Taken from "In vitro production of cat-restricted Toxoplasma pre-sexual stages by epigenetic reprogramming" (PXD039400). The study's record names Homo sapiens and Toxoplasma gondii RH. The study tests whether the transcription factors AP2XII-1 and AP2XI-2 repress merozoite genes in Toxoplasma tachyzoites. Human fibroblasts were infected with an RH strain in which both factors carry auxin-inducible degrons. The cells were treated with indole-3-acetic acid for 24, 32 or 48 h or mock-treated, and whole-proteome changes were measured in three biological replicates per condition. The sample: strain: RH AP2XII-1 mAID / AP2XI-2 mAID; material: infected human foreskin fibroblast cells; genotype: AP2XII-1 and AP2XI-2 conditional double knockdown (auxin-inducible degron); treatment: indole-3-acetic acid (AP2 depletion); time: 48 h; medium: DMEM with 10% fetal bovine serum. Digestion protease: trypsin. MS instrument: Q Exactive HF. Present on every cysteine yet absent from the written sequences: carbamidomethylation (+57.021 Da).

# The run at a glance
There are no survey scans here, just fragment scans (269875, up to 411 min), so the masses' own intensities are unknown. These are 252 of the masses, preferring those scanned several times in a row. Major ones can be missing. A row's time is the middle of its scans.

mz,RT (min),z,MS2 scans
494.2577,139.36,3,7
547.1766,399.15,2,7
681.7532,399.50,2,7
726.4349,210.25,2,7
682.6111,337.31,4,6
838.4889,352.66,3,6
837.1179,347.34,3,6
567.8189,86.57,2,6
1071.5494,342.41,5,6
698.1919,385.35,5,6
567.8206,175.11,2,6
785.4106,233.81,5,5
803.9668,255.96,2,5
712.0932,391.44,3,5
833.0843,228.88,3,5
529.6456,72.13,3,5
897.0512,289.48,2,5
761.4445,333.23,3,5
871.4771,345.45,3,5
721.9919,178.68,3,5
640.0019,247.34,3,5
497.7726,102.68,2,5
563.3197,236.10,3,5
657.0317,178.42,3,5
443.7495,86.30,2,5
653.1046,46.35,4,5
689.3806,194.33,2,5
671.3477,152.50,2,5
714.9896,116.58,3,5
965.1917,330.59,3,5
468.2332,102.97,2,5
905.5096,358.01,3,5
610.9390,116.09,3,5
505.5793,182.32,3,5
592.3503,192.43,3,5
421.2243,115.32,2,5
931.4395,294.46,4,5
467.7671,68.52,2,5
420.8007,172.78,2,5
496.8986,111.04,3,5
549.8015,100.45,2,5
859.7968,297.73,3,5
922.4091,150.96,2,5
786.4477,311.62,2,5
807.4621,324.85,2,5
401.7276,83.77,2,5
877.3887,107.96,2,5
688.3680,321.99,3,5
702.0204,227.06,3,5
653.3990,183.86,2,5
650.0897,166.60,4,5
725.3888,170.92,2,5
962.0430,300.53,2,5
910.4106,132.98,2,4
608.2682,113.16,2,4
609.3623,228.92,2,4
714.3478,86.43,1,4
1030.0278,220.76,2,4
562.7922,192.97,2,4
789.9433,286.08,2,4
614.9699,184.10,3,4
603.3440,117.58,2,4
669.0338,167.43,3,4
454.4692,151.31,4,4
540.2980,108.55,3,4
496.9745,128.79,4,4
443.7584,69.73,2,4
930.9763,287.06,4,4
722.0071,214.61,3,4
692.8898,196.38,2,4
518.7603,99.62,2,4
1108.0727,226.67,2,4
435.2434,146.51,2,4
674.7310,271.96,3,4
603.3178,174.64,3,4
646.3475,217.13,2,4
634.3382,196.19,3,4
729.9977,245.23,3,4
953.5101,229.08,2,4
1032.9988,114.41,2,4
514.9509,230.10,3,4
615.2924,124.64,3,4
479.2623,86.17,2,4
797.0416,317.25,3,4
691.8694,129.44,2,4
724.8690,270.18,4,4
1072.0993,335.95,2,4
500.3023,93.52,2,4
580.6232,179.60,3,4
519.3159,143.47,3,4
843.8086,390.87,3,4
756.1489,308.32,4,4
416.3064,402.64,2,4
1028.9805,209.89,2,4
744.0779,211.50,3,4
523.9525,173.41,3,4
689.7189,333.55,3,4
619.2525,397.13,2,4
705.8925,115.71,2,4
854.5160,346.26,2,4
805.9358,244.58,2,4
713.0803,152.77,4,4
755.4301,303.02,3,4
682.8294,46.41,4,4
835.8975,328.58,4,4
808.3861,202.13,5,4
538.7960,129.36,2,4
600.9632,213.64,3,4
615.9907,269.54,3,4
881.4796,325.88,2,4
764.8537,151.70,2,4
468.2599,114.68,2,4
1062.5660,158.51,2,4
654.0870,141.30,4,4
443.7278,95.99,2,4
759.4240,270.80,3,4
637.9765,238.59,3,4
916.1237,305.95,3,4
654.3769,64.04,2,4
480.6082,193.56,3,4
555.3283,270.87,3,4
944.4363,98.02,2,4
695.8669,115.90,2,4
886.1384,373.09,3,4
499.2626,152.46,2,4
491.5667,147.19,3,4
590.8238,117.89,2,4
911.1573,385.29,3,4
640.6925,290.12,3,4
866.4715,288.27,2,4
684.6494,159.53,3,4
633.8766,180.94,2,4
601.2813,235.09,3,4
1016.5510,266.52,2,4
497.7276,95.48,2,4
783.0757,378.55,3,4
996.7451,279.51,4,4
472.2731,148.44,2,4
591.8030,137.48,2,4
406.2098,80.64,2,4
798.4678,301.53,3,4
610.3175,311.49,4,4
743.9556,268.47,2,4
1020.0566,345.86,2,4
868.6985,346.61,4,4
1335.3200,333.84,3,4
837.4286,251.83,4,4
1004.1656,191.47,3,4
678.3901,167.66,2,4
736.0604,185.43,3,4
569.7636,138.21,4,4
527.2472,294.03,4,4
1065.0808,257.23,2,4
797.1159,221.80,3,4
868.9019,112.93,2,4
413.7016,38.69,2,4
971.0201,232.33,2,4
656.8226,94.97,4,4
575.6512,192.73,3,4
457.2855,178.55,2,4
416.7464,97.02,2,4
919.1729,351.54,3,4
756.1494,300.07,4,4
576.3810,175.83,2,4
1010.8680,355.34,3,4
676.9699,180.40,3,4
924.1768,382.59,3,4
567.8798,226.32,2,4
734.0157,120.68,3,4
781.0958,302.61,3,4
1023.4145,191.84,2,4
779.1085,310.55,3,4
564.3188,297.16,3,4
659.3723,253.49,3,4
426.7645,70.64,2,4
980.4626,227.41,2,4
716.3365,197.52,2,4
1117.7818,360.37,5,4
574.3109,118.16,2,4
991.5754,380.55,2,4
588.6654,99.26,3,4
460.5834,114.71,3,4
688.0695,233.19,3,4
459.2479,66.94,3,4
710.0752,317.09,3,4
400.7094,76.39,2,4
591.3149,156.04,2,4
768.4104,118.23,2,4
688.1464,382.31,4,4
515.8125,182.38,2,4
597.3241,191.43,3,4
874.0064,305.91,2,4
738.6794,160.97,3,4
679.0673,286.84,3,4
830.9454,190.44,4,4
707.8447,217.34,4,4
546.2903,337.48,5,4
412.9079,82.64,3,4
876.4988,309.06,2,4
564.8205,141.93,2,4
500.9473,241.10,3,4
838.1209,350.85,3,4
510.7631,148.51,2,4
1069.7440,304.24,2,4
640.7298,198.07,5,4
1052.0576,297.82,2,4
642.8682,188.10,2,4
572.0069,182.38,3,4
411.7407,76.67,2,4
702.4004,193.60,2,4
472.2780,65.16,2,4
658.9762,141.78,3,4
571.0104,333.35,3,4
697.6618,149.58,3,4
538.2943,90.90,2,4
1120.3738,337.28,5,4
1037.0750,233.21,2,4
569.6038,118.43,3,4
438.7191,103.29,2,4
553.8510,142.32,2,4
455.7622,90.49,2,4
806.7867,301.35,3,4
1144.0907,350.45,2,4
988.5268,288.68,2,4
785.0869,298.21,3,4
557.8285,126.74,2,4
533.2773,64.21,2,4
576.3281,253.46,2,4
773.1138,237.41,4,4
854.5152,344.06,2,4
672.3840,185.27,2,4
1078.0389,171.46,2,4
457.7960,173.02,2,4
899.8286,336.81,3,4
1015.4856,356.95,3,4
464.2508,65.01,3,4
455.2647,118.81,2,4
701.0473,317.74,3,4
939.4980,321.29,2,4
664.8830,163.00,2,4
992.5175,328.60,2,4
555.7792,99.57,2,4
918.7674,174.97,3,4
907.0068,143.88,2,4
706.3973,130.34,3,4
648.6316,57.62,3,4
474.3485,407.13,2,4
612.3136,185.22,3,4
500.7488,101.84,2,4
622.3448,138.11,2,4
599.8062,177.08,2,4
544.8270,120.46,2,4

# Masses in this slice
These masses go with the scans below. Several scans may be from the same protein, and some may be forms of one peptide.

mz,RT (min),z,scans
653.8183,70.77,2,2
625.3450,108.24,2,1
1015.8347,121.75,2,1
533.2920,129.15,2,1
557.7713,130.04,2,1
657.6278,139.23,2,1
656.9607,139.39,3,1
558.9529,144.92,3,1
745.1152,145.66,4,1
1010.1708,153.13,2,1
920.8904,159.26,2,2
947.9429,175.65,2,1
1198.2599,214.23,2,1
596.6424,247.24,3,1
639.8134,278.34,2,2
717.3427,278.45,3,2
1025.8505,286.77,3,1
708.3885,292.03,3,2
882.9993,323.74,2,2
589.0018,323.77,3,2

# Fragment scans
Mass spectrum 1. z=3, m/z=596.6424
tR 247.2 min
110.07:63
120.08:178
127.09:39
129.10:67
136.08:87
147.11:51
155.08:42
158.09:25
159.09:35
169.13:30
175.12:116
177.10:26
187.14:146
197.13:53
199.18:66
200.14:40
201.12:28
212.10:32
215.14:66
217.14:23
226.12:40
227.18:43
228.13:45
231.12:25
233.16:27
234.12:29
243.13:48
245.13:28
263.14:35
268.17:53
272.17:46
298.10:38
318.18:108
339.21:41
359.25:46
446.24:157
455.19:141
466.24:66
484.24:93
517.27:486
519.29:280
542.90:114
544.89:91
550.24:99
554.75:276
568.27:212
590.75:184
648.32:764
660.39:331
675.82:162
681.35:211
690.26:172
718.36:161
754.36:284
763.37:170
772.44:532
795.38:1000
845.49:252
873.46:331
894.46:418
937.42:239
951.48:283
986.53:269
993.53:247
Top hit: LPNQDIVNVFMAEAAR, 98%
Source protein: Glycosylphosphatidylinositol anchor attachment 1 protein, putative (BN1205_010610, V4Z774, Toxoplasma gondii)
Peaks accounted for: y1 = 175.12, y4 = 446.24, y5 = 517.27, y6 = 648.32, y7 = 795.38, b5 = 568.27, b6 = 681.35, b8 = 894.46, b9 = 993.53, y1-NH3 = 158.09, internal PNQD = 455.19, immonium F = 120.08

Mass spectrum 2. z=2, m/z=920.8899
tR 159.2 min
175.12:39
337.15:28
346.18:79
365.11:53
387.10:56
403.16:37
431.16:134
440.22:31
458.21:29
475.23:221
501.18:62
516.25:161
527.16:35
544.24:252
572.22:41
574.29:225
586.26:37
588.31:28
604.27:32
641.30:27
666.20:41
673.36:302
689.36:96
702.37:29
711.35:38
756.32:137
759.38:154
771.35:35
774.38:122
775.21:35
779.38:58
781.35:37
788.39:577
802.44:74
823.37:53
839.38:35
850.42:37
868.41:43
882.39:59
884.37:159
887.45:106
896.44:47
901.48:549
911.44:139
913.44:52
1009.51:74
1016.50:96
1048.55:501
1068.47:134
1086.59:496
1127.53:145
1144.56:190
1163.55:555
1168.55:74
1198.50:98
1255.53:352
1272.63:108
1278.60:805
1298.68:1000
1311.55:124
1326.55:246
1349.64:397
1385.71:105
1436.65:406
Top hit: EDCSADDFIDVVEGNR, 99%
Source protein: GTP-binding protein, putative (BN1205_022290, B9PGB4, Toxoplasma gondii)
Peaks accounted for: y1 = 175.12, y3 = 346.18, y4 = 475.23, y5 = 574.29, y6 = 673.36, y7 = 788.39, y8 = 901.48, y9 = 1048.55, y11 = 1278.60, y12 = 1349.64, b3-H2O = 387.10

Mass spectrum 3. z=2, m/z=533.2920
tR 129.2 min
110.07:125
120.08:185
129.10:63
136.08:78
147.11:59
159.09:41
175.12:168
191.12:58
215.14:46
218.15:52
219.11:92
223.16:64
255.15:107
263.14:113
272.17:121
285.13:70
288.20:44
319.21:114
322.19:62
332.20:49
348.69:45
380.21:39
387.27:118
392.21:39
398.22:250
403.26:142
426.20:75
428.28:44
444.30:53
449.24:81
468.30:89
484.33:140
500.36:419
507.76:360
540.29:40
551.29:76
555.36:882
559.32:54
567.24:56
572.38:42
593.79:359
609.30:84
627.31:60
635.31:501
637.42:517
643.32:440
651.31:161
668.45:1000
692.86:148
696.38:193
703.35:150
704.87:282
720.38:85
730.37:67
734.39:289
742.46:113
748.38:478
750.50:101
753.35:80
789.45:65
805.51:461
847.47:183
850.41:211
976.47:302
Top hit: FALVWGSSAK, 90%
Source protein: GTP-binding protein, putative (BN1205_022290, B9PGB4, Toxoplasma gondii)
Peaks accounted for: y1 = 147.11, y2 = 218.15, y4 = 392.21, y5 = 449.24, y6 = 635.31, y7 = 734.39, y8 = 847.47, b2 = 219.11, b3 = 332.20, y1-H2O = 129.10, a2 = 191.12, immonium F = 120.08, immonium W = 159.09

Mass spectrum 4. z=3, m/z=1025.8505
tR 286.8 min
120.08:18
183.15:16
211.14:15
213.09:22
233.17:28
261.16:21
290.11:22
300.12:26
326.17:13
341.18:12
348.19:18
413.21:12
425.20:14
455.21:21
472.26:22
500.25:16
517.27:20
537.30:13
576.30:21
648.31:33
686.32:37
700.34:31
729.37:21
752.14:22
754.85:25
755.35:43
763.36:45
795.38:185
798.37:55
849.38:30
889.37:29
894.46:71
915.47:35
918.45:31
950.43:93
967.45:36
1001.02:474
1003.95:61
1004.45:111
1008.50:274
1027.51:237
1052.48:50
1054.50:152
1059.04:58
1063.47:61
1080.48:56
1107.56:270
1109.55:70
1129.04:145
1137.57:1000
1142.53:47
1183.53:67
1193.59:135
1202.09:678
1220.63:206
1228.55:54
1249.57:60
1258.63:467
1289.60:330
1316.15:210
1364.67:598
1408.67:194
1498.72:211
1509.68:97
Relative to scan 1, this peptide measures about 1287.62 Da heavier. Recurring here: scan 1's y5, y6 and y7.
Top hit: FLSPDIEGTDGRLPNQDIVNVFMAEAAR, 99%
Source protein: Glycosylphosphatidylinositol anchor attachment 1 protein, putative (BN1205_010610, V4Z774, Toxoplasma gondii)
Peaks accounted for: y5 = 517.27, y6 = 648.31, y7 = 795.38, y8 = 894.46, y9 = 1008.50, y10 = 1107.56, y11 = 1220.63, y18++ = 1001.02, y21++ = 1137.57, y22++ = 1202.09, y23++ = 1258.63, y24++ = 1316.15, y25++ = 1364.67, b2 = 261.16, b3 = 348.19, y5-NH3 = 500.25, y21-NH3++ = 1129.04, y22-NH3++ = 1193.59, a2 = 233.17, internal LP-CO = 183.15, internal LP = 211.14, internal PD = 213.09, internal SPD = 300.12, internal PDI = 326.17, internal LSPD = 413.21, internal PDIE = 455.21, immonium F = 120.08

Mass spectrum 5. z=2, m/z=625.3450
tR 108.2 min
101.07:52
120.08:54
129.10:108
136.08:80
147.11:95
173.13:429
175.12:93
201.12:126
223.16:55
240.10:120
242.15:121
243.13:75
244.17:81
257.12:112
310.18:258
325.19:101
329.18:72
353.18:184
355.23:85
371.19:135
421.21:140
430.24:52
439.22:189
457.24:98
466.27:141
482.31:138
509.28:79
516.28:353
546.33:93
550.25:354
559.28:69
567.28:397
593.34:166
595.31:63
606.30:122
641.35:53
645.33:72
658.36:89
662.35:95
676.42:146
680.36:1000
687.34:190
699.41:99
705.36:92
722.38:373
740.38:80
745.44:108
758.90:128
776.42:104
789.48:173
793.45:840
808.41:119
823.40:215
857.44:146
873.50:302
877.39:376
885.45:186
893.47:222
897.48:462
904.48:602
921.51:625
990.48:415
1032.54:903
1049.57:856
Top hit: TVQQILQEYK, 99%
Source protein: GTP-binding protein, putative (BN1205_022290, B9PGB4, Toxoplasma gondii)
Peaks accounted for: y1 = 147.11, y2 = 310.18, y3 = 439.22, y4 = 567.28, y5 = 680.36, y6 = 793.45, y7 = 921.51, y8 = 1049.57, b2 = 201.12, b3 = 329.18, b4 = 457.24, y1-H2O = 129.10, y3-H2O = 421.21, y4-NH3 = 550.25, y5-H2O = 662.35, y6-NH3 = 776.42, y7-NH3 = 904.48, y8-NH3 = 1032.54, y8-H2O++ = 516.28, a2 = 173.13, internal QI = 242.15, internal QQ = 257.12, internal LQE-H2O = 353.18, internal QIL = 355.23, internal LQE = 371.19, immonium Q = 101.07, immonium Y = 136.08

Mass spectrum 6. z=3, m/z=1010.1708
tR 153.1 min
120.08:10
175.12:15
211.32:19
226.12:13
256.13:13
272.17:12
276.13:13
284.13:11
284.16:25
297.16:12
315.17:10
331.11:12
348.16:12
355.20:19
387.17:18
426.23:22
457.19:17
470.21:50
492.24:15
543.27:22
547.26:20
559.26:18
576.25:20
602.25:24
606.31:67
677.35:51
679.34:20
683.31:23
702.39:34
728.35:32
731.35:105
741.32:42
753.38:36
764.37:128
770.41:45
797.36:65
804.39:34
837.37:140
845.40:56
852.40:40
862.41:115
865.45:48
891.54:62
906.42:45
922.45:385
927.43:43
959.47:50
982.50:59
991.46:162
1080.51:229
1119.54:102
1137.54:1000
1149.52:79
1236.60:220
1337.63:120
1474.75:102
Top hit: STLLNSLTATSSQPSAMTVGASGTSAGTDSVK selected as M+1, 85%
Source protein: GTP-binding protein, putative (BN1205_022290, B9PGB4, Toxoplasma gondii)
Peaks accounted for: y6 = 606.31, y7 = 677.35, y8 = 764.37, y10 = 922.45, y12 = 1080.51, y13 = 1137.54, y14 = 1236.60, y15 = 1337.63, y19++ = 862.41, y11-H2O = 991.46, y13-H2O = 1119.54, b3-H2O = 284.16, internal QP = 226.12, internal PSA = 256.13, internal LNS-H2O = 297.16, internal LNS = 315.17, internal PSAM = 387.17

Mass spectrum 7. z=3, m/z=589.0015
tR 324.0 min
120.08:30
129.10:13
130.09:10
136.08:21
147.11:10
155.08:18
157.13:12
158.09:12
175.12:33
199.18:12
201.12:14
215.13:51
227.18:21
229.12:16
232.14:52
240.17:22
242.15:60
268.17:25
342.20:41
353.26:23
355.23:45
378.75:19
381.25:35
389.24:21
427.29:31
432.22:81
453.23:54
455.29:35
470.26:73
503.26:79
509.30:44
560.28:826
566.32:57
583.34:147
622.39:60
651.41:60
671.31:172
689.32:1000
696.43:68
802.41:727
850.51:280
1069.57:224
Top hit: IQLLDLPGIIEGAAEGR, 98%
Source protein: GTP-binding protein, putative (BN1205_022290, B9PGB4, Toxoplasma gondii)
Peaks accounted for: y1 = 175.12, y2 = 232.14, y4 = 432.22, y5 = 503.26, y6 = 560.28, y7 = 689.32, y8 = 802.41, y11 = 1069.57, b2 = 242.15, b3 = 355.23, b5 = 583.34, b6 = 696.43, b8 = 850.51, y1-NH3 = 158.09, y7-H2O = 671.31, b5-NH3 = 566.32, internal PG = 155.08, internal LL-CO = 199.18, internal LD-CO = 201.12, internal LL = 227.18, internal LD = 229.12, internal LPG = 268.17, internal LLD = 342.20, internal LPGI = 381.25, internal LLDL = 455.29, internal QLLD = 470.26

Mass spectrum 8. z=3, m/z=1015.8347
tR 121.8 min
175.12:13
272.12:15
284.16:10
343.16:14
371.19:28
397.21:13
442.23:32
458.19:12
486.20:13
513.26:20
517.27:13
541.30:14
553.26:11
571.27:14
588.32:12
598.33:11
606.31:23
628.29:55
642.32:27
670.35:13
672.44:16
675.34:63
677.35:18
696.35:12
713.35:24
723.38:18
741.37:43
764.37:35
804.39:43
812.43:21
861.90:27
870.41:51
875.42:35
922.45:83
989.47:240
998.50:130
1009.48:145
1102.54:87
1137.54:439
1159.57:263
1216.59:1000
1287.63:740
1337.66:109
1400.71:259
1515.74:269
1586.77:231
Top hit: STLLNSLTATSSQPSAM[Oxidation]TVGASGTSAGTDSVK selected as M+2, 85%
Source protein: GTP-binding protein, putative (BN1205_022290, B9PGB4, Toxoplasma gondii)
Peaks accounted for: y6 = 606.31, y7 = 677.35, y8 = 764.37, y10 = 922.45, y11 = 1009.48, y13 = 1137.54, y15 = 1337.66, y19++ = 870.41, y19-NH3++ = 861.90, b3-H2O = 284.16, b6-H2O = 598.33, b12-NH3 = 1159.57, b13-NH3 = 1287.63

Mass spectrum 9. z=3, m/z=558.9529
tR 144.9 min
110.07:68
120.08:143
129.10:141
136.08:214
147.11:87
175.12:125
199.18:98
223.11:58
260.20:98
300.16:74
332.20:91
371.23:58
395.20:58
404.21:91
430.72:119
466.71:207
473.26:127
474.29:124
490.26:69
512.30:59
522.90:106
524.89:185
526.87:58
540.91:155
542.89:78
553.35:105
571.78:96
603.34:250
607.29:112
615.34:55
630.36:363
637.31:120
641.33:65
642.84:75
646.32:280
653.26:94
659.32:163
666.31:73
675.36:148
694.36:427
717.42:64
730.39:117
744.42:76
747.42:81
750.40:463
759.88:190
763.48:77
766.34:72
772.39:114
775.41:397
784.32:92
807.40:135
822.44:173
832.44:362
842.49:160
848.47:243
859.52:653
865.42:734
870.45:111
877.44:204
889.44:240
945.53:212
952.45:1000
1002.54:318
Top hit: TVNSLNVSANENREK, 60%
Source protein: a variant or close relative of CD166 antigen (ALCAM, Q13740, Homo sapiens), if the peptide is right
Peaks accounted for: y1 = 147.11, y6++ = 395.20, y7++ = 430.72, y1-H2O = 129.10, y10-H2O++ = 571.78

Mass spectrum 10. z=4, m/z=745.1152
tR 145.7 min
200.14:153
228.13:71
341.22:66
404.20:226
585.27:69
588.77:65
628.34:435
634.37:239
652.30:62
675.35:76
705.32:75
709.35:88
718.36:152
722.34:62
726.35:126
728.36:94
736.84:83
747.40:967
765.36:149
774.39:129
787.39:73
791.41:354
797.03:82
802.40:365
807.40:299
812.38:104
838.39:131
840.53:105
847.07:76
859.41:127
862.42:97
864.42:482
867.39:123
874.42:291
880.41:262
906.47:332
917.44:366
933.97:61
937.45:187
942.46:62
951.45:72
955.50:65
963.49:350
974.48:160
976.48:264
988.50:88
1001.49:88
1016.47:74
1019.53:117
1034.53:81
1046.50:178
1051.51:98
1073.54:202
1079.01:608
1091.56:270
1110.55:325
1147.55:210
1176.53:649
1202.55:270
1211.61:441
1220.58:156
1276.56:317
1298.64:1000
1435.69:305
Top hit: NLIVDEHGFSHGVHHSTFVDDAQIFR, 90%
Source protein: Glycosylphosphatidylinositol anchor attachment 1 protein, putative (BN1205_010610, V4Z774, Toxoplasma gondii)
Peaks accounted for: y5 = 634.37, y7 = 864.42, y8 = 963.49, y9 = 1110.55, y10 = 1211.61, y11 = 1298.64, y12 = 1435.69, y12++ = 718.36, y19++ = 1079.01, y20++ = 1147.55, y20+++ = 765.36, y24+++ = 917.44, b2 = 228.13, b3 = 341.22, y12-H2O++ = 709.35, a2 = 200.14

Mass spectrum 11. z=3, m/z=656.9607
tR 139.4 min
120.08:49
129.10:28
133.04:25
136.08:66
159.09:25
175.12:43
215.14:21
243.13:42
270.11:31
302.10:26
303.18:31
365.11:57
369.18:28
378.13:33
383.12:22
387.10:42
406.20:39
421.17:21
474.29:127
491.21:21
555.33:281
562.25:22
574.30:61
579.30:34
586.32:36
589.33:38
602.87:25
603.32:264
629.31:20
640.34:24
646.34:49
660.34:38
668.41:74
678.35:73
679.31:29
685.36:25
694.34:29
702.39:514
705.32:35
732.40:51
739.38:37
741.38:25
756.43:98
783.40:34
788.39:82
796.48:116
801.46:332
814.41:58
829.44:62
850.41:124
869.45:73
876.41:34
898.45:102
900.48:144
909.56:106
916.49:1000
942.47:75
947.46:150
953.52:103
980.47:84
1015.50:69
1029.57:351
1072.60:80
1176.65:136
Relative to scan 2, the neutral mass is about 128.10 Da heavier. Moved by the same mass: that scan's y3 to 474.29 (y4 here), y4 to 603.32 (y5 here), y5 to 702.39 (y6 here), y6 to 801.46 (y7 here), y7 to 916.49 (y8 here).
Top hit: EDCSADDFIDVVEGNRK, 99%
Source protein: GTP-binding protein, putative (BN1205_022290, B9PGB4, Toxoplasma gondii)
Peaks accounted for: y4 = 474.29, y5 = 603.32, y6 = 702.39, y7 = 801.46, y8 = 916.49, y9 = 1029.57, y10 = 1176.65, y11++ = 646.34, y13++ = 739.38, y1-H2O = 129.10, y6-NH3 = 685.36, b3-H2O = 387.10, internal ADD = 302.10, internal DDF = 378.13, internal DDFI = 491.21, immonium F = 120.08, immonium C(cam) = 133.04
Apparently also in the isolation window: LEYLQIPPVSR/2 at m/z 657.88, with y1 = 175.12, b2 = 243.13, b3 = 406.20, y5 = 555.33, y6 = 668.41, y7 = 796.48, y8 = 909.56

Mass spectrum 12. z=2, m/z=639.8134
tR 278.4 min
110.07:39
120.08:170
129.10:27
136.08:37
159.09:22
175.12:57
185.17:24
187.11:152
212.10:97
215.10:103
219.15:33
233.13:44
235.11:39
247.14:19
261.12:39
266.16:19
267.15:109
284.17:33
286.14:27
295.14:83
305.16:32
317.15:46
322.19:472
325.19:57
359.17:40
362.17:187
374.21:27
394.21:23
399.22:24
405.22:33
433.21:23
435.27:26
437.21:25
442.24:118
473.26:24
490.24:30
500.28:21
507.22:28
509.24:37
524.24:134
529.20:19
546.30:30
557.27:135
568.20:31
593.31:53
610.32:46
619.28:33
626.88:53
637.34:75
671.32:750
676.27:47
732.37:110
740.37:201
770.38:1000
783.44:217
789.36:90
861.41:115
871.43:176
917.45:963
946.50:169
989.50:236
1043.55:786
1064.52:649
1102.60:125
Top hit: DVFFVFSDFR, 99%
Source protein: Glycosylphosphatidylinositol anchor attachment 1 protein, putative (BN1205_010610, V4Z774, Toxoplasma gondii)
Peaks accounted for: y1 = 175.12, y2 = 322.19, y3 = 437.21, y4 = 524.24, y5 = 671.32, y6 = 770.38, y7 = 917.45, y8 = 1064.52, b2 = 215.10, b3 = 362.17, b4 = 509.24, y2-NH3 = 305.16, y4-NH3 = 507.22, a2 = 187.11, internal VF-CO = 219.15, internal FS = 235.11, internal VF = 247.14, internal FF-CO = 267.15, internal FF = 295.14, internal VFF = 394.21, immonium F = 120.08
Apparently also in the isolation window: LGLDFPNLPYLIDGTHK/3 at m/z 638.35, with y2 = 284.17, b4 = 399.22, y4 = 442.24, y5 = 557.27, y7 = 783.44, y8 = 946.50, y9 = 1043.55

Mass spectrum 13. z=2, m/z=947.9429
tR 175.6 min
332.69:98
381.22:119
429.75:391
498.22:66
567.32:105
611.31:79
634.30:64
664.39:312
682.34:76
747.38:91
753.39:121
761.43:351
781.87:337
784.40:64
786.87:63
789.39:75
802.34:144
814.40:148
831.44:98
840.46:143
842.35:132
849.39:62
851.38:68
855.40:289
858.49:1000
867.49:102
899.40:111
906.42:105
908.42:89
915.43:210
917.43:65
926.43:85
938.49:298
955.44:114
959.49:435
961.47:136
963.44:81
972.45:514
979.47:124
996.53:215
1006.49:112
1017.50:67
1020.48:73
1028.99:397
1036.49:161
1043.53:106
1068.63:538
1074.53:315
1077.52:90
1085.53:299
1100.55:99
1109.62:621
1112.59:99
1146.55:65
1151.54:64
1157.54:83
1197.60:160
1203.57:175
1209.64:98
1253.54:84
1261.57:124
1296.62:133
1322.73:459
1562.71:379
Top hit: GQFPDFEDPVVMTEQR, 65%
Source protein: GTP-binding protein, putative (BN1205_022290, B9PGB4, Toxoplasma gondii), if the peptide is right
Peaks accounted for: y8 = 959.49, y9 = 1074.53, y10 = 1203.57, y13 = 1562.71, y13++ = 781.87, y14++ = 855.40

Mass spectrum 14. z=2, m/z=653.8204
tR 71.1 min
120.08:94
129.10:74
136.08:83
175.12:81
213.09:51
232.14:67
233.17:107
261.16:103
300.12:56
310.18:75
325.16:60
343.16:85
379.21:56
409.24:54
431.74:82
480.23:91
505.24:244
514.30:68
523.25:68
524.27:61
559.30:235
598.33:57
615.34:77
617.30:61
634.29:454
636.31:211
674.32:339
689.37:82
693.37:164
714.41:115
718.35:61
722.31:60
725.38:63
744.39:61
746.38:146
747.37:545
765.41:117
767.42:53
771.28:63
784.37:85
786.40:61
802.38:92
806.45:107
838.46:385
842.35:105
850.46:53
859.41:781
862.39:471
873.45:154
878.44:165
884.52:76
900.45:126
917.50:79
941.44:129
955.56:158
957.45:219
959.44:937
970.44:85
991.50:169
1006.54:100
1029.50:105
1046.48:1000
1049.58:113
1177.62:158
Top hit: FLSPDIEGTDGR, 99%
Source protein: Glycosylphosphatidylinositol anchor attachment 1 protein, putative (BN1205_010610, V4Z774, Toxoplasma gondii)
Peaks accounted for: y1 = 175.12, y2 = 232.14, y5 = 505.24, y6 = 634.29, y7 = 747.37, y8 = 862.39, y9 = 959.44, y9++ = 480.23, y10 = 1046.48, b2 = 261.16, b8 = 859.41, y9-H2O = 941.44, a2 = 233.17, internal PD = 213.09, internal SPD = 300.12, immonium F = 120.08

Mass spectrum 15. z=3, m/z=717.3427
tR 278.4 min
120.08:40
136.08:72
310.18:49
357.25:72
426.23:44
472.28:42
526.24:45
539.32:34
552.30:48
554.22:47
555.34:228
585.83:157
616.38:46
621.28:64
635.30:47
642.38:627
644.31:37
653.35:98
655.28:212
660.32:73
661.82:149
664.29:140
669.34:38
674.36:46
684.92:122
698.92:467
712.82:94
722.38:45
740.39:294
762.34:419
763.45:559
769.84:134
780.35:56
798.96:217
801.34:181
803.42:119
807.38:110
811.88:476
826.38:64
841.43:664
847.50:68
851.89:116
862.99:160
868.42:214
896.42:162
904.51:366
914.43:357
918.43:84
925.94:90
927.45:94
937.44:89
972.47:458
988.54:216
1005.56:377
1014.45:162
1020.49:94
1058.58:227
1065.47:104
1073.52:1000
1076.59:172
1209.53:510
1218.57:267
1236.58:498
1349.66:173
Top hit: EMDPVTQLYTMTSTLEYK, 99%
Source protein: CD166 antigen (ALCAM, Q13740, Homo sapiens)
Peaks accounted for: y2 = 310.18, y4 = 552.30, y5 = 653.35, y6 = 740.39, y7 = 841.43, y8 = 972.47, y9 = 1073.52, y10 = 1236.58, y11 = 1349.66, b7 = 801.34, b8 = 914.43, y6-H2O = 722.38, y10-H2O = 1218.57, b5-H2O = 554.22, b8-H2O = 896.42, internal PVTQ = 426.23, internal PVTQL = 539.32, immonium Y = 136.08

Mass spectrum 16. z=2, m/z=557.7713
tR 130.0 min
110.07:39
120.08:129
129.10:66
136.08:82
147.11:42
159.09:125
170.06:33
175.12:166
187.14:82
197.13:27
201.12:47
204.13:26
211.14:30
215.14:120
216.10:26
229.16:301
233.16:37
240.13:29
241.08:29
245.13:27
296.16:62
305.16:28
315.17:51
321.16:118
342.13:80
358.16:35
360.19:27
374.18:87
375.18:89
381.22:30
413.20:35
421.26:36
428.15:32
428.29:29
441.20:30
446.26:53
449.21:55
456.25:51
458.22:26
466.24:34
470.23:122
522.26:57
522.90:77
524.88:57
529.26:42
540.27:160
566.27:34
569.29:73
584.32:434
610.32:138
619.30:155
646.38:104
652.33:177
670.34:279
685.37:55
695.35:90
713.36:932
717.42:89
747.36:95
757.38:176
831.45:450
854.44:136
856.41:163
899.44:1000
Top hit: NTWEYVFR, 99%
Source protein: Glycosylphosphatidylinositol anchor attachment 1 protein, putative (BN1205_010610, V4Z774, Toxoplasma gondii)
Peaks accounted for: y1 = 175.12, y3 = 421.26, y4 = 584.32, y5 = 713.36, y6 = 899.44, b2 = 216.10, y2-NH3 = 305.16, y5-H2O = 695.35, a3 = 374.18, immonium F = 120.08, immonium Y = 136.08, immonium W = 159.09

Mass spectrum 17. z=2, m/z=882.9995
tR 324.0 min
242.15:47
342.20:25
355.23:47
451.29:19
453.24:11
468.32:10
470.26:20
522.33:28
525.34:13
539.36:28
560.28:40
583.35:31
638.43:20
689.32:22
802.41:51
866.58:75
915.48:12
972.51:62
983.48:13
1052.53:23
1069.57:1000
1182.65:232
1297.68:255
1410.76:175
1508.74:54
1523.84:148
Same neutral mass as scan 7, in a different charge state and at about the same time. Shared peaks include scan 7's b2, b3, b5, y6, y7, y8 and y11.
Top hit: IQLLDLPGIIEGAAEGR, 99%
Source protein: GTP-binding protein, putative (BN1205_022290, B9PGB4, Toxoplasma gondii)
Peaks accounted for: y6 = 560.28, y7 = 689.32, y8 = 802.41, y9 = 915.48, y10 = 972.51, y11 = 1069.57, y12 = 1182.65, y13 = 1297.68, y14 = 1410.76, y15 = 1523.84, b2 = 242.15, b3 = 355.23, b4 = 468.32, b5 = 583.35, y11-NH3 = 1052.53, b4-NH3 = 451.29, internal LLD = 342.20, internal QLLD = 470.26

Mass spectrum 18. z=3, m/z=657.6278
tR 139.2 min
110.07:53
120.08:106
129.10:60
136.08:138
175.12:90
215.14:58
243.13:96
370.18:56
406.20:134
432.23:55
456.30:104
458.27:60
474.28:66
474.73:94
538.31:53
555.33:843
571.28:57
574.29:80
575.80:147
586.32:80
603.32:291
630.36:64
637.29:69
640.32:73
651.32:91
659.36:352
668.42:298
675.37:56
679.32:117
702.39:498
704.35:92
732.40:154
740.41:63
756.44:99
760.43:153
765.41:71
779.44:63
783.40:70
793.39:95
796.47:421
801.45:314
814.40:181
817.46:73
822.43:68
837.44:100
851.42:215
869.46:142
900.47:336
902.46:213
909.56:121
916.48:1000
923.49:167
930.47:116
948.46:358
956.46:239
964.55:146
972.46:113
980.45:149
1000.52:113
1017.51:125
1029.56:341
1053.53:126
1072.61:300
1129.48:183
Top hit: EDCSADDFIDVVEGNRK selected as M+2, 90%
Source protein: GTP-binding protein, putative (BN1205_022290, B9PGB4, Toxoplasma gondii)
Peaks accounted for: y4 = 474.28, y5 = 603.32, y6 = 702.39, y7 = 801.45, y8 = 916.48, y9 = 1029.56, y1-H2O = 129.10, immonium F = 120.08

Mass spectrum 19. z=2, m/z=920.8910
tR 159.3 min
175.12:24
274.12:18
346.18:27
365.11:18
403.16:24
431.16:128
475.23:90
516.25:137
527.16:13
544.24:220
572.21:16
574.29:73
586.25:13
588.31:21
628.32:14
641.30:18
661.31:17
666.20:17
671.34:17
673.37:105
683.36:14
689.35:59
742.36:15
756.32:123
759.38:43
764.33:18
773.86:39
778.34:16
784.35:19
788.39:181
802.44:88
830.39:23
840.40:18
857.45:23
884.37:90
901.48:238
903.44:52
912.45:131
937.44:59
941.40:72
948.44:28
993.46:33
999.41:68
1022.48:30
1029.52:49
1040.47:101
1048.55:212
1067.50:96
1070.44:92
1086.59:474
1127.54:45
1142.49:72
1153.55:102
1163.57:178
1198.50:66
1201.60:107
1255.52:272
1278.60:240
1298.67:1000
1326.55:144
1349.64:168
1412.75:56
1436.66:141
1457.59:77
Same precursor as scan 2 and at about the same time. Shared peaks include that scan's y4, y5, y6, y7, y8, y9, y11 and y12.
Top hit: EDCSADDFIDVVEGNR, 99%
Source protein: GTP-binding protein, putative (BN1205_022290, B9PGB4, Toxoplasma gondii)
Peaks accounted for: y1 = 175.12, y3 = 346.18, y4 = 475.23, y5 = 574.29, y6 = 673.37, y7 = 788.39, y8 = 901.48, y9 = 1048.55, y10 = 1163.57, y11 = 1278.60, y12 = 1349.64, y13 = 1436.66

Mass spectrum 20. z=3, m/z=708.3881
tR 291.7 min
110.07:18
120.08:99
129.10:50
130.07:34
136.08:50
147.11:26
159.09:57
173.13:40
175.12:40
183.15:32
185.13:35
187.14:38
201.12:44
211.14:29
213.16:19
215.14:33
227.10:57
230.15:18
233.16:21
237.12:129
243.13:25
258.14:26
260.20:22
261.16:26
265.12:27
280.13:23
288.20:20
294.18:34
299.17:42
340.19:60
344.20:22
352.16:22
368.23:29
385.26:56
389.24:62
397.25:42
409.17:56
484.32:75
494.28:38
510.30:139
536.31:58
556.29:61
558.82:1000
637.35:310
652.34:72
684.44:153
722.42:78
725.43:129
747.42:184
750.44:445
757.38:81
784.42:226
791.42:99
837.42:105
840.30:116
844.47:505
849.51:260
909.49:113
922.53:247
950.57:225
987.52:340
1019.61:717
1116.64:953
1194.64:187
Top hit: TYTKPLPEGWTVLTFLEK, 99%
Source protein: Homeodomain-like containing protein (TGVEG_288990, V4ZNH4, Toxoplasma gondii)
Peaks accounted for: y1 = 147.11, y3 = 389.24, y4 = 536.31, y5 = 637.35, y6 = 750.44, y7 = 849.51, y8 = 950.57, b2 = 265.12, b9 = 987.52, y1-H2O = 129.10, y2-H2O = 258.14, y2-NH3++ = 130.07, b7-NH3 = 784.42, a2 = 237.12, internal LPE = 340.19, immonium F = 120.08, immonium Y = 136.08, immonium W = 159.09

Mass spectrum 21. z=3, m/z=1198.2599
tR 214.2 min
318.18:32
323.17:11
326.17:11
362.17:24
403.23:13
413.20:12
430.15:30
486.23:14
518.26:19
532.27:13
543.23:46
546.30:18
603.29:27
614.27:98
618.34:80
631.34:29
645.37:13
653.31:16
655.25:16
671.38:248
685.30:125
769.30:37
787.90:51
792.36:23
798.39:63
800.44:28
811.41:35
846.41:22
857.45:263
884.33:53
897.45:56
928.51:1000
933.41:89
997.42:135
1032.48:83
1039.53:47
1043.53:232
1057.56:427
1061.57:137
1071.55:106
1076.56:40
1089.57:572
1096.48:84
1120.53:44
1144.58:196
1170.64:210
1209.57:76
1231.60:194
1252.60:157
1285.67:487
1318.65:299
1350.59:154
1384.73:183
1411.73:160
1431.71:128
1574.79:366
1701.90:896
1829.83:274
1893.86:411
Top hit: AGSVFRPLSSSPPQYPLDSSSLSSTWGEPQALSR selected as M+1, 90%
Source protein: Glycosylphosphatidylinositol anchor attachment 1 protein, putative (BN1205_010610, V4Z774, Toxoplasma gondii)
Peaks accounted for: y6 = 671.38, y7 = 800.44, y8 = 857.45, y9 = 1043.53, y10 = 1144.58, y11 = 1231.60, y12 = 1318.65, y13 = 1431.71, b6 = 618.34, b11 = 1089.57, b14 = 1411.73, b15 = 1574.79, b15++ = 787.90, b11-H2O = 1071.55, a11 = 1061.57, internal PPQ = 323.17, internal PLD = 326.17, internal PLDS = 413.20, internal PPQY = 486.23

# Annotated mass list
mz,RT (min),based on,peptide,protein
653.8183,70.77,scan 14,FLSPDIEGTDGR,"Glycosylphosphatidylinositol anchor attachment 1 protein, putative (V4Z774)"
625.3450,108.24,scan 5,TVQQILQEYK,"GTP-binding protein, putative (B9PGB4)"
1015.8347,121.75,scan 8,STLLNSLTATSSQPSAM[Oxidation]TVGASGTSAGTDSVK selected as M+2,"GTP-binding protein, putative (B9PGB4)"
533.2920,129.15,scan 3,FALVWGSSAK,"GTP-binding protein, putative (B9PGB4)"
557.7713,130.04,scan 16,NTWEYVFR,"Glycosylphosphatidylinositol anchor attachment 1 protein, putative (V4Z774)"
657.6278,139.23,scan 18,EDCSADDFIDVVEGNRK selected as M+2,"GTP-binding protein, putative (B9PGB4)"
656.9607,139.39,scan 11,EDCSADDFIDVVEGNRK,"GTP-binding protein, putative (B9PGB4)"
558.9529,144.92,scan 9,TVNSLNVSANENREK (uncertain),"a variant or close relative of ALCAM, if the peptide is right"
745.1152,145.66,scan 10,NLIVDEHGFSHGVHHSTFVDDAQIFR,"Glycosylphosphatidylinositol anchor attachment 1 protein, putative (V4Z774)"
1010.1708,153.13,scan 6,STLLNSLTATSSQPSAMTVGASGTSAGTDSVK selected as M+1,"GTP-binding protein, putative (B9PGB4)"
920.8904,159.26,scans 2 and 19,EDCSADDFIDVVEGNR,"GTP-binding protein, putative (B9PGB4)"
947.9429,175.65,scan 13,GQFPDFEDPVVMTEQR (uncertain),"GTP-binding protein, putative (B9PGB4), if the peptide is right"
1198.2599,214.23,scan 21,AGSVFRPLSSSPPQYPLDSSSLSSTWGEPQALSR selected as M+1,"Glycosylphosphatidylinositol anchor attachment 1 protein, putative (V4Z774)"
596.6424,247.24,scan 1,LPNQDIVNVFMAEAAR,"Glycosylphosphatidylinositol anchor attachment 1 protein, putative (V4Z774)"
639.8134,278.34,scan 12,DVFFVFSDFR,"Glycosylphosphatidylinositol anchor attachment 1 protein, putative (V4Z774)"
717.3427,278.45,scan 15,EMDPVTQLYTMTSTLEYK,ALCAM
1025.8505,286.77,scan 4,FLSPDIEGTDGRLPNQDIVNVFMAEAAR,"Glycosylphosphatidylinositol anchor attachment 1 protein, putative (V4Z774)"
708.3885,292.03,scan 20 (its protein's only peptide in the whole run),TYTKPLPEGWTVLTFLEK,Homeodomain-like containing protein (V4ZNH4) (rests on one peptide)
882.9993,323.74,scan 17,IQLLDLPGIIEGAAEGR,"GTP-binding protein, putative (B9PGB4)"
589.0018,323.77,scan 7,IQLLDLPGIIEGAAEGR,"GTP-binding protein, putative (B9PGB4)"

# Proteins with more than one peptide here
- Scans 1, 4, 10, 12, 14, 16 and 21: 7 peptides of Glycosylphosphatidylinositol anchor attachment 1 protein, putative (BN1205_010610, V4Z774, Toxoplasma gondii). These scans cover residues 83-108, 334-343, 391-418, 427-434 and 911-944 of its 1011 residues.
- Scans 2, 3, 5, 6, 7, 8, 11, 17, 18 and 19: 6 peptides of GTP-binding protein, putative (BN1205_022290, B9PGB4, Toxoplasma gondii). These scans cover residues 77-108, 135-151, 226-235, 245-261 and 359-368 of its 392 residues. Scan 13 may belong here too.